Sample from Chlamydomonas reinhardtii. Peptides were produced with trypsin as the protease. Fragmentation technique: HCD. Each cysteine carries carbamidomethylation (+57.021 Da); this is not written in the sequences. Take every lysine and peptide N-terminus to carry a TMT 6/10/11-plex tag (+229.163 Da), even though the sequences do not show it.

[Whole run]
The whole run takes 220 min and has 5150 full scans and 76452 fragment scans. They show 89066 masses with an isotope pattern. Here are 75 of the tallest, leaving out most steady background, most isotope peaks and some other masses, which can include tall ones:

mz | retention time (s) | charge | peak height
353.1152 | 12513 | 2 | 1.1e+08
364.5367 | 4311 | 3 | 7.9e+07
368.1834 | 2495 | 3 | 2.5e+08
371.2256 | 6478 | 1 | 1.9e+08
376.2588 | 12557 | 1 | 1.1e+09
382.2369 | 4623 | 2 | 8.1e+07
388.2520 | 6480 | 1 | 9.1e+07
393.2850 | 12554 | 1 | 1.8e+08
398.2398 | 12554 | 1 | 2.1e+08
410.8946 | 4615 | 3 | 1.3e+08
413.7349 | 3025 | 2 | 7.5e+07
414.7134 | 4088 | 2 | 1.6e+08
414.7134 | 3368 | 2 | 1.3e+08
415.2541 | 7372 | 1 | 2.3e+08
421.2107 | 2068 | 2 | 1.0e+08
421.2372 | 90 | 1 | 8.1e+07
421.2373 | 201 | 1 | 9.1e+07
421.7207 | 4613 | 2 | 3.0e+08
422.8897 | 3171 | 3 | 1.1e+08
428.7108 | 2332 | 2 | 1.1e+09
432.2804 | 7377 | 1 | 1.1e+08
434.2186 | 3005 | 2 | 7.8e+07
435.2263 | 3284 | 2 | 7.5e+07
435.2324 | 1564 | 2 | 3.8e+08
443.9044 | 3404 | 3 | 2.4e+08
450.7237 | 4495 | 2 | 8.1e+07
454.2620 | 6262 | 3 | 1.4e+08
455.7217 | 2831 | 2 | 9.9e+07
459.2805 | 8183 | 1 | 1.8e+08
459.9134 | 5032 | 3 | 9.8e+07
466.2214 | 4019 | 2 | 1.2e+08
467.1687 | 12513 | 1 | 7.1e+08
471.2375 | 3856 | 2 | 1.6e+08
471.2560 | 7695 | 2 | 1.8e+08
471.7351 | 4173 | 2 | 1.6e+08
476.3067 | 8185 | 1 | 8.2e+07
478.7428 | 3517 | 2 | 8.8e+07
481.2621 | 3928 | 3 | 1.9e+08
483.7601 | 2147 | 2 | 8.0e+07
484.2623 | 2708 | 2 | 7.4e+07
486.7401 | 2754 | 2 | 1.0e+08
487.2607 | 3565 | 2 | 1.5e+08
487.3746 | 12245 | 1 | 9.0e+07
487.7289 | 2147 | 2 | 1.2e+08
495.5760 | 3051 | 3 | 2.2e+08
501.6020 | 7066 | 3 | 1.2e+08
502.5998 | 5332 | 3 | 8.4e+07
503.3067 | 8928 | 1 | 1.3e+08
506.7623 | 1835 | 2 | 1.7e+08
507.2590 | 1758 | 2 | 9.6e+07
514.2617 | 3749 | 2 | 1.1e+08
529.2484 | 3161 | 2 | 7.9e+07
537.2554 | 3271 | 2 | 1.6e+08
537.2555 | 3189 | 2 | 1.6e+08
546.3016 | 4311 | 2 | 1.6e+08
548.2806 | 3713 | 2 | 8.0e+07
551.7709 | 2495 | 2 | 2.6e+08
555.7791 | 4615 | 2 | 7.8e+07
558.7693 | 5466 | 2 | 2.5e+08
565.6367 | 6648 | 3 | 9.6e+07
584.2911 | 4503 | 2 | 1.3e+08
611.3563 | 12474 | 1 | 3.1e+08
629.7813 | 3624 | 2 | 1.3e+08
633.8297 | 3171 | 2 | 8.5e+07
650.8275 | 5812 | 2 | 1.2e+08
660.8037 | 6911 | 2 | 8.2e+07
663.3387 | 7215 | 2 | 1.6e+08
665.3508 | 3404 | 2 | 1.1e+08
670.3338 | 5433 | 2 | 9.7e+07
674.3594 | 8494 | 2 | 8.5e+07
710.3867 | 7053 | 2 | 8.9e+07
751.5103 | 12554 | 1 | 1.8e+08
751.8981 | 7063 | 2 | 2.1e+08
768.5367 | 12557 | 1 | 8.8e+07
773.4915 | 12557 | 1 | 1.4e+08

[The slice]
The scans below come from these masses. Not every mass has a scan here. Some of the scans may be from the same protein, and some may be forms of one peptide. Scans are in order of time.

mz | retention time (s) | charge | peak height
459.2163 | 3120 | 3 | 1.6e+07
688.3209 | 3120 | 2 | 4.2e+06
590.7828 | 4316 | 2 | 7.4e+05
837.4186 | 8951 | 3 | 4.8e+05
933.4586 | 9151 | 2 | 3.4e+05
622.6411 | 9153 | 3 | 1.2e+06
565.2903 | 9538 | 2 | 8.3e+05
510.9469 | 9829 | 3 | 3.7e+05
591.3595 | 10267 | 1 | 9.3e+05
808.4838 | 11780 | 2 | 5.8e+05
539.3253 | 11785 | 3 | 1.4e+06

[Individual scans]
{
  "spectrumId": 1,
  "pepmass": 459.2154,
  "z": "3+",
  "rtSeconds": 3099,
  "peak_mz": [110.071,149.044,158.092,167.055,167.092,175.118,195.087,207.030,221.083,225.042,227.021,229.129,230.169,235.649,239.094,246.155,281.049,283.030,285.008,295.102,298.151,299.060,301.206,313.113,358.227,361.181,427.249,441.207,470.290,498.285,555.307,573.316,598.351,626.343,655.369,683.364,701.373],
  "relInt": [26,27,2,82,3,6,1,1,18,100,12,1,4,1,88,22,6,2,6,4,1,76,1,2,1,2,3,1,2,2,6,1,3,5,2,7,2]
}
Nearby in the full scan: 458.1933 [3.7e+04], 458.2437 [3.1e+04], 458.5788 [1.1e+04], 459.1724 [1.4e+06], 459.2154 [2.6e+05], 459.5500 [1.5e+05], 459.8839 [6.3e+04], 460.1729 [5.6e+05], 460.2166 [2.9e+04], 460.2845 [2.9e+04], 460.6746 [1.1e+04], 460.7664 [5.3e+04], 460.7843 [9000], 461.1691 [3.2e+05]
Fragment annotation:
175.118  y(1) +R
246.155  y(2) +A
361.181  y(3) +D
298.151  y(5)^2 +HP
301.206  b(1) +A
358.227  b(2) +G
158.092  y(1)-NH3
229.129  y(2)-NH3
441.207  y(4)-NH3
427.249  b(3)-H3PO4
498.285  b(4)-H3PO4
555.307  b(5)-H3PO4
626.343  b(6)-H3PO4
683.364  b(7)-H3PO4
110.071  Imm-H
230.169  whole tag
Possible sequences:
  AGS[Phospho]AGAGHPDAR	99%

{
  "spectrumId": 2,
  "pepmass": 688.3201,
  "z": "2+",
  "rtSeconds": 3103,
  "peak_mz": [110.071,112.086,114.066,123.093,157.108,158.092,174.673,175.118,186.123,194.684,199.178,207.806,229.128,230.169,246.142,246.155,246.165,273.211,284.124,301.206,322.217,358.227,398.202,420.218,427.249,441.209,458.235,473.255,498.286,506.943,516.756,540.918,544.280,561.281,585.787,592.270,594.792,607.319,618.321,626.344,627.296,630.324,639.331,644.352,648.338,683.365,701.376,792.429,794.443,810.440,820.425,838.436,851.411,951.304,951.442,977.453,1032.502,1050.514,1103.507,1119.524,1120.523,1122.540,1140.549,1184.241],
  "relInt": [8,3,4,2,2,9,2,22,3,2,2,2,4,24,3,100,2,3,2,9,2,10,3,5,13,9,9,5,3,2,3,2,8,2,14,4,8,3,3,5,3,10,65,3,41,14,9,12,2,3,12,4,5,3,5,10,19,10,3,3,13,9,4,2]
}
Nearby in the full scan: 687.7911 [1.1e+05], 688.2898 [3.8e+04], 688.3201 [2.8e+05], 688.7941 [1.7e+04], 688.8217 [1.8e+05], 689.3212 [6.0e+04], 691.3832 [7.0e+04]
Same neutral mass as scan 1, at another charge and at about the same time. Shared peaks include that scan's b(1), b(2), y(1) and y(2).
Fragment annotation:
175.118  y(1) +R
246.155  y(2) +A
458.235  y(4) +PD
851.411  y(9)
301.206  b(1) +A
358.227  b(2) +G
157.108  y(1)-H2O
158.092  y(1)-NH3
229.128  y(2)-NH3
441.209  y(4)-NH3
977.453  y(11)-H3PO4
427.249  b(3)-H3PO4
498.286  b(4)-H3PO4
626.344  b(6)-H3PO4
683.365  b(7)-H3PO4
820.425  b(8)-H3PO4
1032.502  b(10)-H3PO4
516.756  b(10)-H3PO4^2
273.211  a(1)
639.331  prec-H3PO4^2
284.124  internal PDA
110.071  Imm-H
112.086  Imm-R-NH3
230.169  whole tag
Possible sequences:
  AGS[Phospho]AGAGHPDAR	99%

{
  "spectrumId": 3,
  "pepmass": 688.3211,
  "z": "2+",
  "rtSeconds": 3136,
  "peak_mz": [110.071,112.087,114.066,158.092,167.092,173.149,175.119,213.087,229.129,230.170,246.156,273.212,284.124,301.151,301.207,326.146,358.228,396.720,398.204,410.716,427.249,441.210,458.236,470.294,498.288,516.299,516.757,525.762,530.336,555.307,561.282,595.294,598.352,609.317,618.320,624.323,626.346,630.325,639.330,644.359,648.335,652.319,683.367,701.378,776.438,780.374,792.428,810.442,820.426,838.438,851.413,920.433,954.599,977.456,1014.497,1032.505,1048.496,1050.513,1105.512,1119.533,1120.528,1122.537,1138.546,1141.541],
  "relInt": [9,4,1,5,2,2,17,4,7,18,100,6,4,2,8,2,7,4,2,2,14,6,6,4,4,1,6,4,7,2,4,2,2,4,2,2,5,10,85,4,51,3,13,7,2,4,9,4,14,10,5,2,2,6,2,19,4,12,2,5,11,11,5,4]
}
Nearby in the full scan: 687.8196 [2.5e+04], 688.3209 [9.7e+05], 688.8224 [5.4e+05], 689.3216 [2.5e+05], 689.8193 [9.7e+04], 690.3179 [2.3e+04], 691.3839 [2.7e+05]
Same precursor as scan 2. Recurring here: that scan's b(1), b(2), y(1), y(2), y(4) and y(9).
Fragment annotation:
175.119  y(1) +R
246.156  y(2) +A
458.236  y(4) +PD
595.294  y(5) +H
652.319  y(6) +G
780.374  y(8) +GA
851.413  y(9) +A
301.207  b(1) +A
358.228  b(2) +G
158.092  y(1)-NH3
229.129  y(2)-NH3
441.210  y(4)-NH3
920.433  y(10)-H3PO4
977.456  y(11)-H3PO4
427.249  b(3)-H3PO4
498.288  b(4)-H3PO4
555.307  b(5)-H3PO4
626.346  b(6)-H3PO4
683.367  b(7)-H3PO4
820.426  b(8)-H3PO4
410.716  b(8)-H3PO4^2
1032.505  b(10)-H3PO4
516.757  b(10)-H3PO4^2
273.212  a(1)
639.330  prec-H3PO4^2
213.087  internal PD
284.124  internal PDA
110.071  Imm-H
112.087  Imm-R-NH3
230.170  whole tag
Possible sequences:
  AGS[Phospho]AGAGHPDAR	99%

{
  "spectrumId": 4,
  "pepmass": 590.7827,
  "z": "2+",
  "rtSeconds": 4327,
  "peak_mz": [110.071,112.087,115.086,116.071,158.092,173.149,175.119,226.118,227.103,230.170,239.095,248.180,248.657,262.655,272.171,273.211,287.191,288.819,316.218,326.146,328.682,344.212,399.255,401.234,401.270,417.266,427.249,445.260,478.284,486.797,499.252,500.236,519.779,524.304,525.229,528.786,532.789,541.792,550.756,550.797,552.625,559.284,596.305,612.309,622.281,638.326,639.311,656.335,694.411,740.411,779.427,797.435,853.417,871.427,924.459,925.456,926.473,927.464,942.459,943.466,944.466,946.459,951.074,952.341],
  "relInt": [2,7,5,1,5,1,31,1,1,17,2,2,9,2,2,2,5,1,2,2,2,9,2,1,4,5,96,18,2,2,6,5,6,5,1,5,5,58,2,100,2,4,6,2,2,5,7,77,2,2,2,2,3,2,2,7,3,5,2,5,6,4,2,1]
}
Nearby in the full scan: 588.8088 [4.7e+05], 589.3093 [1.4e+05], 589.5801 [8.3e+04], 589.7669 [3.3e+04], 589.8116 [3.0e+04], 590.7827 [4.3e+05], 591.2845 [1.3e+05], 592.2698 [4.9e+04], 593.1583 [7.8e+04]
Fragment annotation:
175.119  y(1) +R
559.284  y(5)
656.335  y(6) +P
287.191  b(1) +G
344.212  b(2) +G
525.229  b(3) +T[Phospho]
622.281  b(4) +P
158.092  y(1)-NH3
638.326  y(6)-H2O
639.311  y(6)-NH3
427.249  b(3)-H3PO4
524.304  b(4)-H3PO4
779.427  b(7)-H3PO4
316.218  a(2)
541.792  prec-H3PO4^2
112.087  Imm-R-NH3
230.170  whole tag
Possible sequences:
  GGT[Phospho]PPTGER	85%

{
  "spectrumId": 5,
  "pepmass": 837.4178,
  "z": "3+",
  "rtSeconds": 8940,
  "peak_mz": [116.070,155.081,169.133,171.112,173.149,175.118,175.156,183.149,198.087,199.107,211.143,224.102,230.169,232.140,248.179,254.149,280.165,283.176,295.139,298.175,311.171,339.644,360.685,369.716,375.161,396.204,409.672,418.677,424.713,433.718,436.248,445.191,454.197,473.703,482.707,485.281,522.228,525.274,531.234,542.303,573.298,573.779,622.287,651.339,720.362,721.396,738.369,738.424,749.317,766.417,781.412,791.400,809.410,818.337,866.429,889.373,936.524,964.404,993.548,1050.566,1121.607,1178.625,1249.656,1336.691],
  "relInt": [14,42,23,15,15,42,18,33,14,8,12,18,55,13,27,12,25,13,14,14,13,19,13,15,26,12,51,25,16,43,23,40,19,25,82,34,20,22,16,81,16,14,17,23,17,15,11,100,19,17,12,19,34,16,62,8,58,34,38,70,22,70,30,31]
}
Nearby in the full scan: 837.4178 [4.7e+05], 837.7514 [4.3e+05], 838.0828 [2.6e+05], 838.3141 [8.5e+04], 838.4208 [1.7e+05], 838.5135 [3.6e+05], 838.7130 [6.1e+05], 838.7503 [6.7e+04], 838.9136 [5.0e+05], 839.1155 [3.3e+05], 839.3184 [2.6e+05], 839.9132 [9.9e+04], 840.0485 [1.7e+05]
Fragment annotation:
175.118  y(1) +R
232.140  y(2) +G
485.281  y(5) +PGV
542.303  y(6) +G
738.424  y(8) +PV
369.716  y(8)^2
936.524  y(10) +PT
993.548  y(11) +G
1050.566  y(12) +G
1121.607  y(13) +A
1178.625  y(14) +G
1249.656  y(15) +A
1336.691  y(16) +S
339.644  b(4)^2
749.317  b(5) +A
375.161  b(5)^2
418.677  b(6)^2 +S
454.197  b(7)^2 +A
964.404  b(8) +G
482.707  b(8)^2
531.234  b(9)^2 +P
525.274  y(6)-NH3
721.396  y(8)-NH3
436.248  b(2)-H3PO4
651.339  b(5)-H3PO4
738.369  b(6)-H3PO4
818.337  b(6)-H2O
409.672  b(6)-H2O^2
809.410  b(7)-H3PO4
889.373  b(7)-H2O
445.191  b(7)-H2O^2
866.429  b(8)-H3PO4
433.718  b(8)-H3PO4^2
473.703  b(8)-H2O^2
522.228  b(9)-H2O^2
622.287  b(11)-H2O^2
155.081  internal GP
171.112  internal PT-CO
183.149  internal PL-CO
199.107  internal PT
211.143  internal PL
254.149  internal PVG
280.165  internal PLS-H2O
298.175  internal PLS
311.171  internal VGPG
230.169  whole tag
Possible sequences:
  S[Phospho]HSGASAGPLSAGAGGPTPVGPGVGR	55%
  SHS[Phospho]GASAGPLSAGAGGPTPVGPGVGR	45%

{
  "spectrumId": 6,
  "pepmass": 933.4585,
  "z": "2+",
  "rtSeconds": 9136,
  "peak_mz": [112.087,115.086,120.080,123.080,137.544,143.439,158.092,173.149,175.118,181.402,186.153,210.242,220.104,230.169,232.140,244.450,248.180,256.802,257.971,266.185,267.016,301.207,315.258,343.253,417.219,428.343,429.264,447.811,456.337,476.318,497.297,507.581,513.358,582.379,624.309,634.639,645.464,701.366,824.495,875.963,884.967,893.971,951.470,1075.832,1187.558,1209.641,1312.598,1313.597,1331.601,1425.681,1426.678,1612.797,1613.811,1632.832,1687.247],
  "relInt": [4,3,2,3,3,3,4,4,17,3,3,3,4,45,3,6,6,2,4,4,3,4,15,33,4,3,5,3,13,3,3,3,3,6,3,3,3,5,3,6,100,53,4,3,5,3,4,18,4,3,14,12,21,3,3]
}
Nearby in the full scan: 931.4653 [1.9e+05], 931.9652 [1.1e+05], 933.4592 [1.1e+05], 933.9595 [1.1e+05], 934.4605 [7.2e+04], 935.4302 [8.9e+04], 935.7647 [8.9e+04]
Fragment annotation:
175.118  y(1) +R
232.140  y(2) +G
417.219  y(4) +QG
701.366  y(8)
343.253  b(1) +L
456.337  b(2) +L
513.358  b(3) +G
158.092  y(1)-NH3
1312.598  y(17)-H3PO4
1425.681  y(18)-H3PO4
582.379  b(4)-H3PO4
1209.641  b(13)-H3PO4
315.258  a(1)
428.343  a(2)
112.087  Imm-R-NH3
230.169  whole tag
Possible sequences:
  LLGS[Phospho]GGGAGGEAAAAQGGR	99%

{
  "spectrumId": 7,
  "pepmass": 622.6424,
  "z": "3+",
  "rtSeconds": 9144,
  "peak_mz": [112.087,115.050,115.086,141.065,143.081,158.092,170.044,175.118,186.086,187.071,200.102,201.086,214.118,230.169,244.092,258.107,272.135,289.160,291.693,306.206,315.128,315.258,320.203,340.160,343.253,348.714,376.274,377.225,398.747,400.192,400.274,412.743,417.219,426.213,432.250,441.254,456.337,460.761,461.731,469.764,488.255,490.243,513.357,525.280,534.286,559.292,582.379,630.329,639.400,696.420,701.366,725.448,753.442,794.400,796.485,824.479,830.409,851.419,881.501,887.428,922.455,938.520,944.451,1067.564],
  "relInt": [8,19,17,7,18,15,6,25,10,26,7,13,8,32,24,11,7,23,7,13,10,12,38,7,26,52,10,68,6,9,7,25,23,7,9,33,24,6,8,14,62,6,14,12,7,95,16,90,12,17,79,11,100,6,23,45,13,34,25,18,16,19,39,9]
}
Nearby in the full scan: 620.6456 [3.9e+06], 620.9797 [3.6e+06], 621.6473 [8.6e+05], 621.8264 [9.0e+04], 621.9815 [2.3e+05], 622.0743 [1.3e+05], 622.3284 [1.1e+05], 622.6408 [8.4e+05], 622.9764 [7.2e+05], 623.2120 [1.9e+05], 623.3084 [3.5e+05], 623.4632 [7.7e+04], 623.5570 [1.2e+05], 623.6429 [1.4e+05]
The same neutral mass as scan 6, in a different charge state and at about the same time. Shared peaks include that scan's b(1), b(2), b(3), y(1), y(4) and y(8).
Fragment annotation:
175.118  y(1) +R
289.160  y(3) +GG
417.219  y(4) +Q
488.255  y(5) +A
559.292  y(6) +A
630.329  y(7) +A
701.366  y(8) +A
830.409  y(9) +E
887.428  y(10) +G
944.451  y(11) +G
343.253  b(1) +L
456.337  b(2) +L
513.357  b(3) +G
794.400  b(6) +S[Phospho]GG
851.419  b(7) +G
922.455  b(8) +A
158.092  y(1)-NH3
272.135  y(3)-NH3
400.192  y(4)-NH3
582.379  b(4)-H3PO4
639.400  b(5)-H3PO4
696.420  b(6)-H3PO4
753.442  b(7)-H3PO4
824.479  b(8)-H3PO4
881.501  b(9)-H3PO4
938.520  b(10)-H3PO4
1067.564  b(11)-H3PO4
315.258  a(1)
115.050  internal GG
115.086  internal AA-CO
143.081  internal AA
186.086  internal QG
187.071  internal GE
200.102  internal AQ
201.086  internal EA
214.118  internal AAA
244.092  internal GGE
258.107  internal GEA
315.128  internal AGGE
112.087  Imm-R-NH3
230.169  whole tag
Possible sequences:
  LLGS[Phospho]GGGAGGEAAAAQGGR	99%

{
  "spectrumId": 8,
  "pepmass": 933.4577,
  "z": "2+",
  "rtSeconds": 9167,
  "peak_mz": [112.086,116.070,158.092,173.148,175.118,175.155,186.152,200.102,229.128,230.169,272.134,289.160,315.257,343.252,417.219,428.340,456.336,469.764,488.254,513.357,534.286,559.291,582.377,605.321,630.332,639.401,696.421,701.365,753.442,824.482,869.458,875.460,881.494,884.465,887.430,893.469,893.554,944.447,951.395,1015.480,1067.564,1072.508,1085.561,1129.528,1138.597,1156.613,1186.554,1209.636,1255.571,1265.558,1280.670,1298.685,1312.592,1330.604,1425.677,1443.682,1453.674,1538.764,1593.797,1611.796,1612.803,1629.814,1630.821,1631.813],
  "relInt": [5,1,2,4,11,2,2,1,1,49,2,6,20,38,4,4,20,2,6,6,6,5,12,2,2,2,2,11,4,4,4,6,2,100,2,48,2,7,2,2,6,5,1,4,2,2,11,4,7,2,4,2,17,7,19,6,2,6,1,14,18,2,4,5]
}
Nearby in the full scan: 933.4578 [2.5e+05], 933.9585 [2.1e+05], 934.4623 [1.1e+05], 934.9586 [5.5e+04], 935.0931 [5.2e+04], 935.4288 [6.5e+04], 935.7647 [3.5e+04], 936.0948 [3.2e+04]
Same precursor as scan 6. The peaks in common include scan 6's b(1), b(2), b(3), y(1), y(4) and y(8).
Fragment annotation:
175.118  y(1) +R
289.160  y(3) +GG
417.219  y(4) +Q
488.254  y(5) +A
559.291  y(6) +A
630.332  y(7) +A
701.365  y(8) +A
887.430  y(10) +GE
944.447  y(11) +G
1015.480  y(12) +A
1072.508  y(13) +G
1129.528  y(14) +G
1186.554  y(15) +G
343.252  b(1) +L
456.336  b(2) +L
513.357  b(3) +G
158.092  y(1)-NH3
272.134  y(3)-NH3
1255.571  y(16)-H3PO4
1312.592  y(17)-H3PO4
1425.677  y(18)-H3PO4
582.377  b(4)-H3PO4
639.401  b(5)-H3PO4
696.421  b(6)-H3PO4
753.442  b(7)-H3PO4
824.482  b(8)-H3PO4
881.494  b(9)-H3PO4
1067.564  b(11)-H3PO4
1138.597  b(12)-H3PO4
1209.636  b(13)-H3PO4
1280.670  b(14)-H3PO4
1593.797  b(18)-H3PO4
315.257  a(1)
428.340  a(2)
884.465  prec-H3PO4^2
200.102  internal AQ
112.086  Imm-R-NH3
230.169  whole tag
Possible sequences:
  LLGS[Phospho]GGGAGGEAAAAQGGR	99%

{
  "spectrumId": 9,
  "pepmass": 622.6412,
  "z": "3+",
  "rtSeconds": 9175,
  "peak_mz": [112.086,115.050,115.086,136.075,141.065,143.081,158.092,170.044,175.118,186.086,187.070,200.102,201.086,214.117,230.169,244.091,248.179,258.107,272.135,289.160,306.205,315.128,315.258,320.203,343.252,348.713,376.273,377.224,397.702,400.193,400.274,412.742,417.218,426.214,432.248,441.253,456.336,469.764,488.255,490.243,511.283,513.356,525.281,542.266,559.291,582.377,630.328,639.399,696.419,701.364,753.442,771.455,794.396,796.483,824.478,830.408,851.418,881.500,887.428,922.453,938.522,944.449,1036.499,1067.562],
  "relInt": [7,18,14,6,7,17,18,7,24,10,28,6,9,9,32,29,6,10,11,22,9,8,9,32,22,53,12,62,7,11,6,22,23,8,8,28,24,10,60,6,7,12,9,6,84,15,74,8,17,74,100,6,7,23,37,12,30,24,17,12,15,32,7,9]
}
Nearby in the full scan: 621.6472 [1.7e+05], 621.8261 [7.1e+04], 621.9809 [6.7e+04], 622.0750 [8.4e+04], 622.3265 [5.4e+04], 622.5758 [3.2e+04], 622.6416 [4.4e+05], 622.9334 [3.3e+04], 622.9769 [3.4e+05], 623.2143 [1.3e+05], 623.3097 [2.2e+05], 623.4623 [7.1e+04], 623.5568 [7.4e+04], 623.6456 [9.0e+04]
The same neutral mass as scan 6, in a different charge state. Shared peaks include that scan's b(1), b(2), b(3), y(1), y(4) and y(8).
Fragment annotation:
175.118  y(1) +R
289.160  y(3) +GG
417.218  y(4) +Q
488.255  y(5) +A
559.291  y(6) +A
630.328  y(7) +A
701.364  y(8) +A
830.408  y(9) +E
887.428  y(10) +G
944.449  y(11) +G
343.252  b(1) +L
456.336  b(2) +L
513.356  b(3) +G
794.396  b(6) +S[Phospho]GG
851.418  b(7) +G
922.453  b(8) +A
1036.499  b(10) +GG
158.092  y(1)-NH3
272.135  y(3)-NH3
400.193  y(4)-NH3
542.266  y(6)-NH3
582.377  b(4)-H3PO4
639.399  b(5)-H3PO4
696.419  b(6)-H3PO4
753.442  b(7)-H3PO4
824.478  b(8)-H3PO4
881.500  b(9)-H3PO4
938.522  b(10)-H3PO4
1067.562  b(11)-H3PO4
315.258  a(1)
115.050  internal GG
115.086  internal AA-CO
143.081  internal AA
186.086  internal QG
187.070  internal GE
200.102  internal AQ
201.086  internal EA
214.117  internal AAA
244.091  internal GGE
258.107  internal GEA
315.128  internal AGGE
112.086  Imm-R-NH3
230.169  whole tag
Possible sequences:
  LLGS[Phospho]GGGAGGEAAAAQGGR	99%

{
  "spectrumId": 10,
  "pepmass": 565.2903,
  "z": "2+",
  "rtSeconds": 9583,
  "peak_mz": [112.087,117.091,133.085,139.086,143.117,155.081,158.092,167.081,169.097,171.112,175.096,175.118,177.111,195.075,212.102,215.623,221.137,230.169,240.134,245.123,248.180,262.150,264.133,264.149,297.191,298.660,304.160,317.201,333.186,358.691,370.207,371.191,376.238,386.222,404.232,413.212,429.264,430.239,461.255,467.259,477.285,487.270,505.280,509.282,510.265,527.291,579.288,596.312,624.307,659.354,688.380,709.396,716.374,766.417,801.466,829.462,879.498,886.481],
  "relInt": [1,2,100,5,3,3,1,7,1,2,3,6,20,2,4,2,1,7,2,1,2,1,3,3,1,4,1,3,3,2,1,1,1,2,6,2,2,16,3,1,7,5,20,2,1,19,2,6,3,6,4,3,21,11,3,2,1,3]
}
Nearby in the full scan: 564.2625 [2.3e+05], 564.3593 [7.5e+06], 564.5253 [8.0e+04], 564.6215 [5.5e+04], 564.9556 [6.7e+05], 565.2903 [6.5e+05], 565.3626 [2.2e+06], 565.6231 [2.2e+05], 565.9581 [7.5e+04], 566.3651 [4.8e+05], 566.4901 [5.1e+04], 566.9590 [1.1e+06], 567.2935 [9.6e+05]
Fragment annotation:
175.118  y(1) +R
262.150  y(2) +S
333.186  y(3) +A
430.239  y(4) +P
215.623  y(4)^2
158.092  y(1)-NH3
245.123  y(2)-NH3
413.212  y(4)-NH3
112.087  Imm-R-NH3
230.169  whole tag
Possible sequences:
  RFS[Phospho]PASR	70%

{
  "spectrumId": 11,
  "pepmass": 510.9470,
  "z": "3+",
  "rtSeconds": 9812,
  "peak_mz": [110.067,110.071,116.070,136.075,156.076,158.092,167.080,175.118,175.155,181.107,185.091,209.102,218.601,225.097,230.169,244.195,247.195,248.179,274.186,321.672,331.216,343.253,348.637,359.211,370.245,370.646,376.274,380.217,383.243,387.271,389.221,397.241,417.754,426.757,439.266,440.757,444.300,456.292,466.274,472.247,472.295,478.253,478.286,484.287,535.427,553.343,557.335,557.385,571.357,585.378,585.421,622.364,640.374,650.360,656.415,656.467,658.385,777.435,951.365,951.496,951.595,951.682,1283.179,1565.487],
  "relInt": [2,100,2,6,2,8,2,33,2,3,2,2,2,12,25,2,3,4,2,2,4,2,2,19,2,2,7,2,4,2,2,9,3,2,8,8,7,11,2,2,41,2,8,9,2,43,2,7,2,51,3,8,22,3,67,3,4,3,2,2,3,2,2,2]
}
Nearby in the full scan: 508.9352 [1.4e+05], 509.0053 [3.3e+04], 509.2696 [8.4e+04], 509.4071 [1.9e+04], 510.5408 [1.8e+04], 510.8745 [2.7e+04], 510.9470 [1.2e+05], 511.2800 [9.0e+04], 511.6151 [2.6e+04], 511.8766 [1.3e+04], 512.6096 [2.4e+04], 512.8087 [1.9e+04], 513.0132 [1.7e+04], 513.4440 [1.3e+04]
Fragment annotation:
175.118  y(1) +R
274.186  y(2) +V
387.271  y(3) +L
359.211  b(1) +E
472.295  b(2) +L
585.378  b(3) +L
656.415  b(4) +A
397.241  b(5)^2 +H
440.757  b(6)^2 +S
158.092  y(1)-NH3
370.245  y(3)-NH3
456.292  y(4)-H3PO4
553.343  y(5)-H3PO4
640.374  y(6)-H3PO4
777.435  y(7)-H3PO4
389.221  y(7)-H3PO4^2
331.216  a(1)
444.300  a(2)
557.385  a(3)
478.286  prec-H3PO4^3
167.080  internal SP-H2O
181.107  internal AH-CO
185.091  internal SP
209.102  internal AH
225.097  internal HS
110.071  Imm-H
230.169  whole tag
Possible sequences:
  ELLAHSPS[Phospho]LVR	90%
  ELLAHS[Phospho]PSLVR	5%

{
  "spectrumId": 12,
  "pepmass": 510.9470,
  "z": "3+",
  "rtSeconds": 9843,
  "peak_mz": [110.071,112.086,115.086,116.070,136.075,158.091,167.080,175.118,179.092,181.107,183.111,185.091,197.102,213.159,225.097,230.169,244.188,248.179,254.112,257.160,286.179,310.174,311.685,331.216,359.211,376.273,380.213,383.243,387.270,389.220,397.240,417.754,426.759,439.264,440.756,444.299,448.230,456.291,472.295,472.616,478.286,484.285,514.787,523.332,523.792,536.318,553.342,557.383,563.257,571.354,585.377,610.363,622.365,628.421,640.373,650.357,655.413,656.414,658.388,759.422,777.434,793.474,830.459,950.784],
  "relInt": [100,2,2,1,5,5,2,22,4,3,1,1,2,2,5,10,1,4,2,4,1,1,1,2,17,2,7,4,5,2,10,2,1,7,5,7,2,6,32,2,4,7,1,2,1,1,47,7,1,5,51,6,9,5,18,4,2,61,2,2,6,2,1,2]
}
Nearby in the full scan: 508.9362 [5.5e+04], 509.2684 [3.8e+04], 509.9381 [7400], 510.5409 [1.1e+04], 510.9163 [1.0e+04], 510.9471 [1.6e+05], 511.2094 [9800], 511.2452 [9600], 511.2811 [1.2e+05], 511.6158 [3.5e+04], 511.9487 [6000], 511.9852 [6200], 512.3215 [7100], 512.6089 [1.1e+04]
Same precursor as scan 11. Shared peaks include scan 11's b(1), b(2), b(3), b(4), b(5)^2, b(6)^2, y(1) and y(3).
Fragment annotation:
175.118  y(1) +R
387.270  y(3) +LV
359.211  b(1) +E
472.295  b(2) +L
585.377  b(3) +L
656.414  b(4) +A
793.474  b(5) +H
397.240  b(5)^2
440.756  b(6)^2 +S
158.091  y(1)-NH3
257.160  y(2)-NH3
456.291  y(4)-H3PO4
553.342  y(5)-H3PO4
640.373  y(6)-H3PO4
777.434  y(7)-H3PO4
389.220  y(7)-H3PO4^2
523.792  b(8)-H3PO4^2
331.216  a(1)
444.299  a(2)
557.383  a(3)
628.421  a(4)
478.286  prec-H3PO4^3
167.080  internal SP-H2O
185.091  internal SP
197.102  internal HS-CO
213.159  internal LV
225.097  internal HS
110.071  Imm-H
112.086  Imm-R-NH3
230.169  whole tag
Possible sequences:
  ELLAHSPS[Phospho]LVR	65%
  ELLAHS[Phospho]PSLVR	35%

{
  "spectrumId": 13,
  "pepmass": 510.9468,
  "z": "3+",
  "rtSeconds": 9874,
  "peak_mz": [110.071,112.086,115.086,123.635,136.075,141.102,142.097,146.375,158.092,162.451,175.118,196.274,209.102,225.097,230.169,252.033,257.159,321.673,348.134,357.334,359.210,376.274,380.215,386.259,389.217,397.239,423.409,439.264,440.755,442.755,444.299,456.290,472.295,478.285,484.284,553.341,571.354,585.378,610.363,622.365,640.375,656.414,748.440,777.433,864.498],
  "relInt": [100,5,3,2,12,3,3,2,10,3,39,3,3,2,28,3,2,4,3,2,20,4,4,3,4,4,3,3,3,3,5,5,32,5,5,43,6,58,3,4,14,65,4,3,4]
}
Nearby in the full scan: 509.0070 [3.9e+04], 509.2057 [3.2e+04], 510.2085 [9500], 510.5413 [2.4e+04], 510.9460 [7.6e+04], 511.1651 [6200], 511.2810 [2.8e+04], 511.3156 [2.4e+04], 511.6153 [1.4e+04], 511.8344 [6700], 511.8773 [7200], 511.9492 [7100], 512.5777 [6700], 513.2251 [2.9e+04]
Same precursor as scan 11. The peaks in common include scan 11's b(1), b(2), b(3), b(4), b(5)^2, b(6)^2 and y(1).
Fragment annotation:
175.118  y(1) +R
359.210  b(1) +E
472.295  b(2) +L
585.378  b(3) +L
656.414  b(4) +A
397.239  b(5)^2 +H
440.755  b(6)^2 +S
158.092  y(1)-NH3
257.159  y(2)-NH3
456.290  y(4)-H3PO4
553.341  y(5)-H3PO4
640.375  y(6)-H3PO4
777.433  y(7)-H3PO4
389.217  y(7)-H3PO4^2
444.299  a(2)
478.285  prec-H3PO4^3
209.102  internal AH
225.097  internal HS
110.071  Imm-H
112.086  Imm-R-NH3
230.169  whole tag
Possible sequences:
  ELLAHSPS[Phospho]LVR	80%
  ELLAHS[Phospho]PSLVR	15%

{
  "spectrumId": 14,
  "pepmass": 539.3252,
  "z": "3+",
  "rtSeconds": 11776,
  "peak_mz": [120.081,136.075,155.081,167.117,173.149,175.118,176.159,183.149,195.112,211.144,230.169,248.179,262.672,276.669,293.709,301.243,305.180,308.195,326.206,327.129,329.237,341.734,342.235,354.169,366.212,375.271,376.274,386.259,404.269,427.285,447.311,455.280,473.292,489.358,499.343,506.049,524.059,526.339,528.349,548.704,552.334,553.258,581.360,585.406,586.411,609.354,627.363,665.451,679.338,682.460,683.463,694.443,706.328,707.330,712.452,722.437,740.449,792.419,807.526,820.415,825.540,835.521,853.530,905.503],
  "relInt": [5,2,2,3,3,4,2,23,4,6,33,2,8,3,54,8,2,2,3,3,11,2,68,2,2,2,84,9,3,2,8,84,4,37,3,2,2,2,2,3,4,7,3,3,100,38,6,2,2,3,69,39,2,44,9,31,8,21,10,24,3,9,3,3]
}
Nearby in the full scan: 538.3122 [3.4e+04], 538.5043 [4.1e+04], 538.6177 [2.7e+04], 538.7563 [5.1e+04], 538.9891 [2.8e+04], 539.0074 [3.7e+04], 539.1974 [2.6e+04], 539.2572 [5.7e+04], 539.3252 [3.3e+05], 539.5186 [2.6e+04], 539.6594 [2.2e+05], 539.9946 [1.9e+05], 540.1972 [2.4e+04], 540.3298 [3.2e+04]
Fragment annotation:
376.274  y(1) +K
489.358  y(2) +I
586.411  y(3) +P
293.709  y(3)^2
683.463  y(4) +P
342.235  y(4)^2
329.237  b(1) +V
386.259  b(2) +G
553.258  b(3) +S[Phospho]
707.330  b(5) +PG
820.415  b(6) +L
665.451  y(4)-H2O
455.280  b(3)-H3PO4
552.334  b(4)-H3PO4
609.354  b(5)-H3PO4
722.437  b(6)-H3PO4
835.521  b(7)-H3PO4
301.243  a(1)
679.338  a(5)
792.419  a(6)
155.081  internal PG
167.117  internal PP-CO
183.149  internal LP-CO
195.112  internal PP
211.144  internal LP
308.195  internal LPP
230.169  whole tag
Possible sequences:
  VGS[Phospho]PGLLPPIK	99%

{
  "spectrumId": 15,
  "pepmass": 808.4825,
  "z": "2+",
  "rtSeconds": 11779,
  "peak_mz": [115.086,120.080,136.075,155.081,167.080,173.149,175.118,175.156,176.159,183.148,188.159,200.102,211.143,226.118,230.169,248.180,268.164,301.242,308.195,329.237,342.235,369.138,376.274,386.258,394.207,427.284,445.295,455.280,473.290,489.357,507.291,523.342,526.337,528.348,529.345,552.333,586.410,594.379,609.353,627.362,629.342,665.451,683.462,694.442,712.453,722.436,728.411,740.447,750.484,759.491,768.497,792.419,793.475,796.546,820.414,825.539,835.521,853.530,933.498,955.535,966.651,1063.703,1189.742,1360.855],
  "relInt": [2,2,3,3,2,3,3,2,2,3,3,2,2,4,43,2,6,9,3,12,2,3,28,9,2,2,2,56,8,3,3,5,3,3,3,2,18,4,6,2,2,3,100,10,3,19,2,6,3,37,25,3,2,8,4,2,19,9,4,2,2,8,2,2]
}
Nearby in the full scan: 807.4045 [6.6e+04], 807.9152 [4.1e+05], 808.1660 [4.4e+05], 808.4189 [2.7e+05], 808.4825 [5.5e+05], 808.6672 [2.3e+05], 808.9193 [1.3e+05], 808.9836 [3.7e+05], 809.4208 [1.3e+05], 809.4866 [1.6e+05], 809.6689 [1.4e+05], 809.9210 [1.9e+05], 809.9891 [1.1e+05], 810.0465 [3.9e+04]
Same neutral mass as scan 14, in a different charge state and at about the same time. The peaks in common include scan 14's b(1), b(2), b(6), y(1), y(2), y(3) and y(4).
Fragment annotation:
376.274  y(1) +K
489.357  y(2) +I
586.410  y(3) +P
683.462  y(4) +P
796.546  y(5) +L
966.651  y(7) +GL
1063.703  y(8) +P
329.237  b(1) +V
386.258  b(2) +G
820.414  b(6)
933.498  b(7) +L
665.451  y(4)-H2O
1189.742  y(10)-H3PO4
455.280  b(3)-H3PO4
552.333  b(4)-H3PO4
609.353  b(5)-H3PO4
722.436  b(6)-H3PO4
835.521  b(7)-H3PO4
301.242  a(1)
792.419  a(6)
759.491  prec-H3PO4^2
155.081  internal PG
183.148  internal LP-CO
211.143  internal LP
268.164  internal PGL
308.195  internal LPP
230.169  whole tag
Possible sequences:
  VGS[Phospho]PGLLPPIK	99%

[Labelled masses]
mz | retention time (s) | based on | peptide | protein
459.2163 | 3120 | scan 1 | AGS[Phospho]AGAGHPDAR | C2 domain-containing protein (A0A2K3DM86)
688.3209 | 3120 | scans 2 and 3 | AGS[Phospho]AGAGHPDAR | C2 domain-containing protein (A0A2K3DM86)
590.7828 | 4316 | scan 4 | GGT[Phospho]PPTGER | C2 domain-containing protein (A0A2K3DM86)
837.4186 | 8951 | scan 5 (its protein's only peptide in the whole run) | S[Phospho]HSGASAGPLSAGAGGPTPVGPGVGR (site uncertain) | UBX domain-containing protein (A0A2K3DQG3) (rests on one peptide)
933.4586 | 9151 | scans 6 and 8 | LLGS[Phospho]GGGAGGEAAAAQGGR | C2 domain-containing protein (A0A2K3DM86)
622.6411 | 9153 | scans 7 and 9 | LLGS[Phospho]GGGAGGEAAAAQGGR | C2 domain-containing protein (A0A2K3DM86)
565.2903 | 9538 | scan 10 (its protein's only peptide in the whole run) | RFS[Phospho]PASR (uncertain) | Uncharacterized protein (A0A2K3DL86), if the peptide is right (rests on one peptide)
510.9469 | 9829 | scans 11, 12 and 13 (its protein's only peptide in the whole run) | ELLAHSPS[Phospho]LVR (site uncertain) | Uncharacterized protein (A8J814) (rests on one peptide)
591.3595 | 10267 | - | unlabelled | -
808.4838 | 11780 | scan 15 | VGS[Phospho]PGLLPPIK | C2 domain-containing protein (A0A2K3DM86)
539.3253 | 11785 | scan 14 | VGS[Phospho]PGLLPPIK | C2 domain-containing protein (A0A2K3DM86)

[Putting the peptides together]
- Scans 1, 2, 3, 4, 6, 7, 8, 9, 14 and 15: 4 peptides of C2 domain-containing protein (CHLRE_06g254850v5, A0A2K3DM86). These scans cover residues 575-593 and 1209-1240 of its 1374 residues.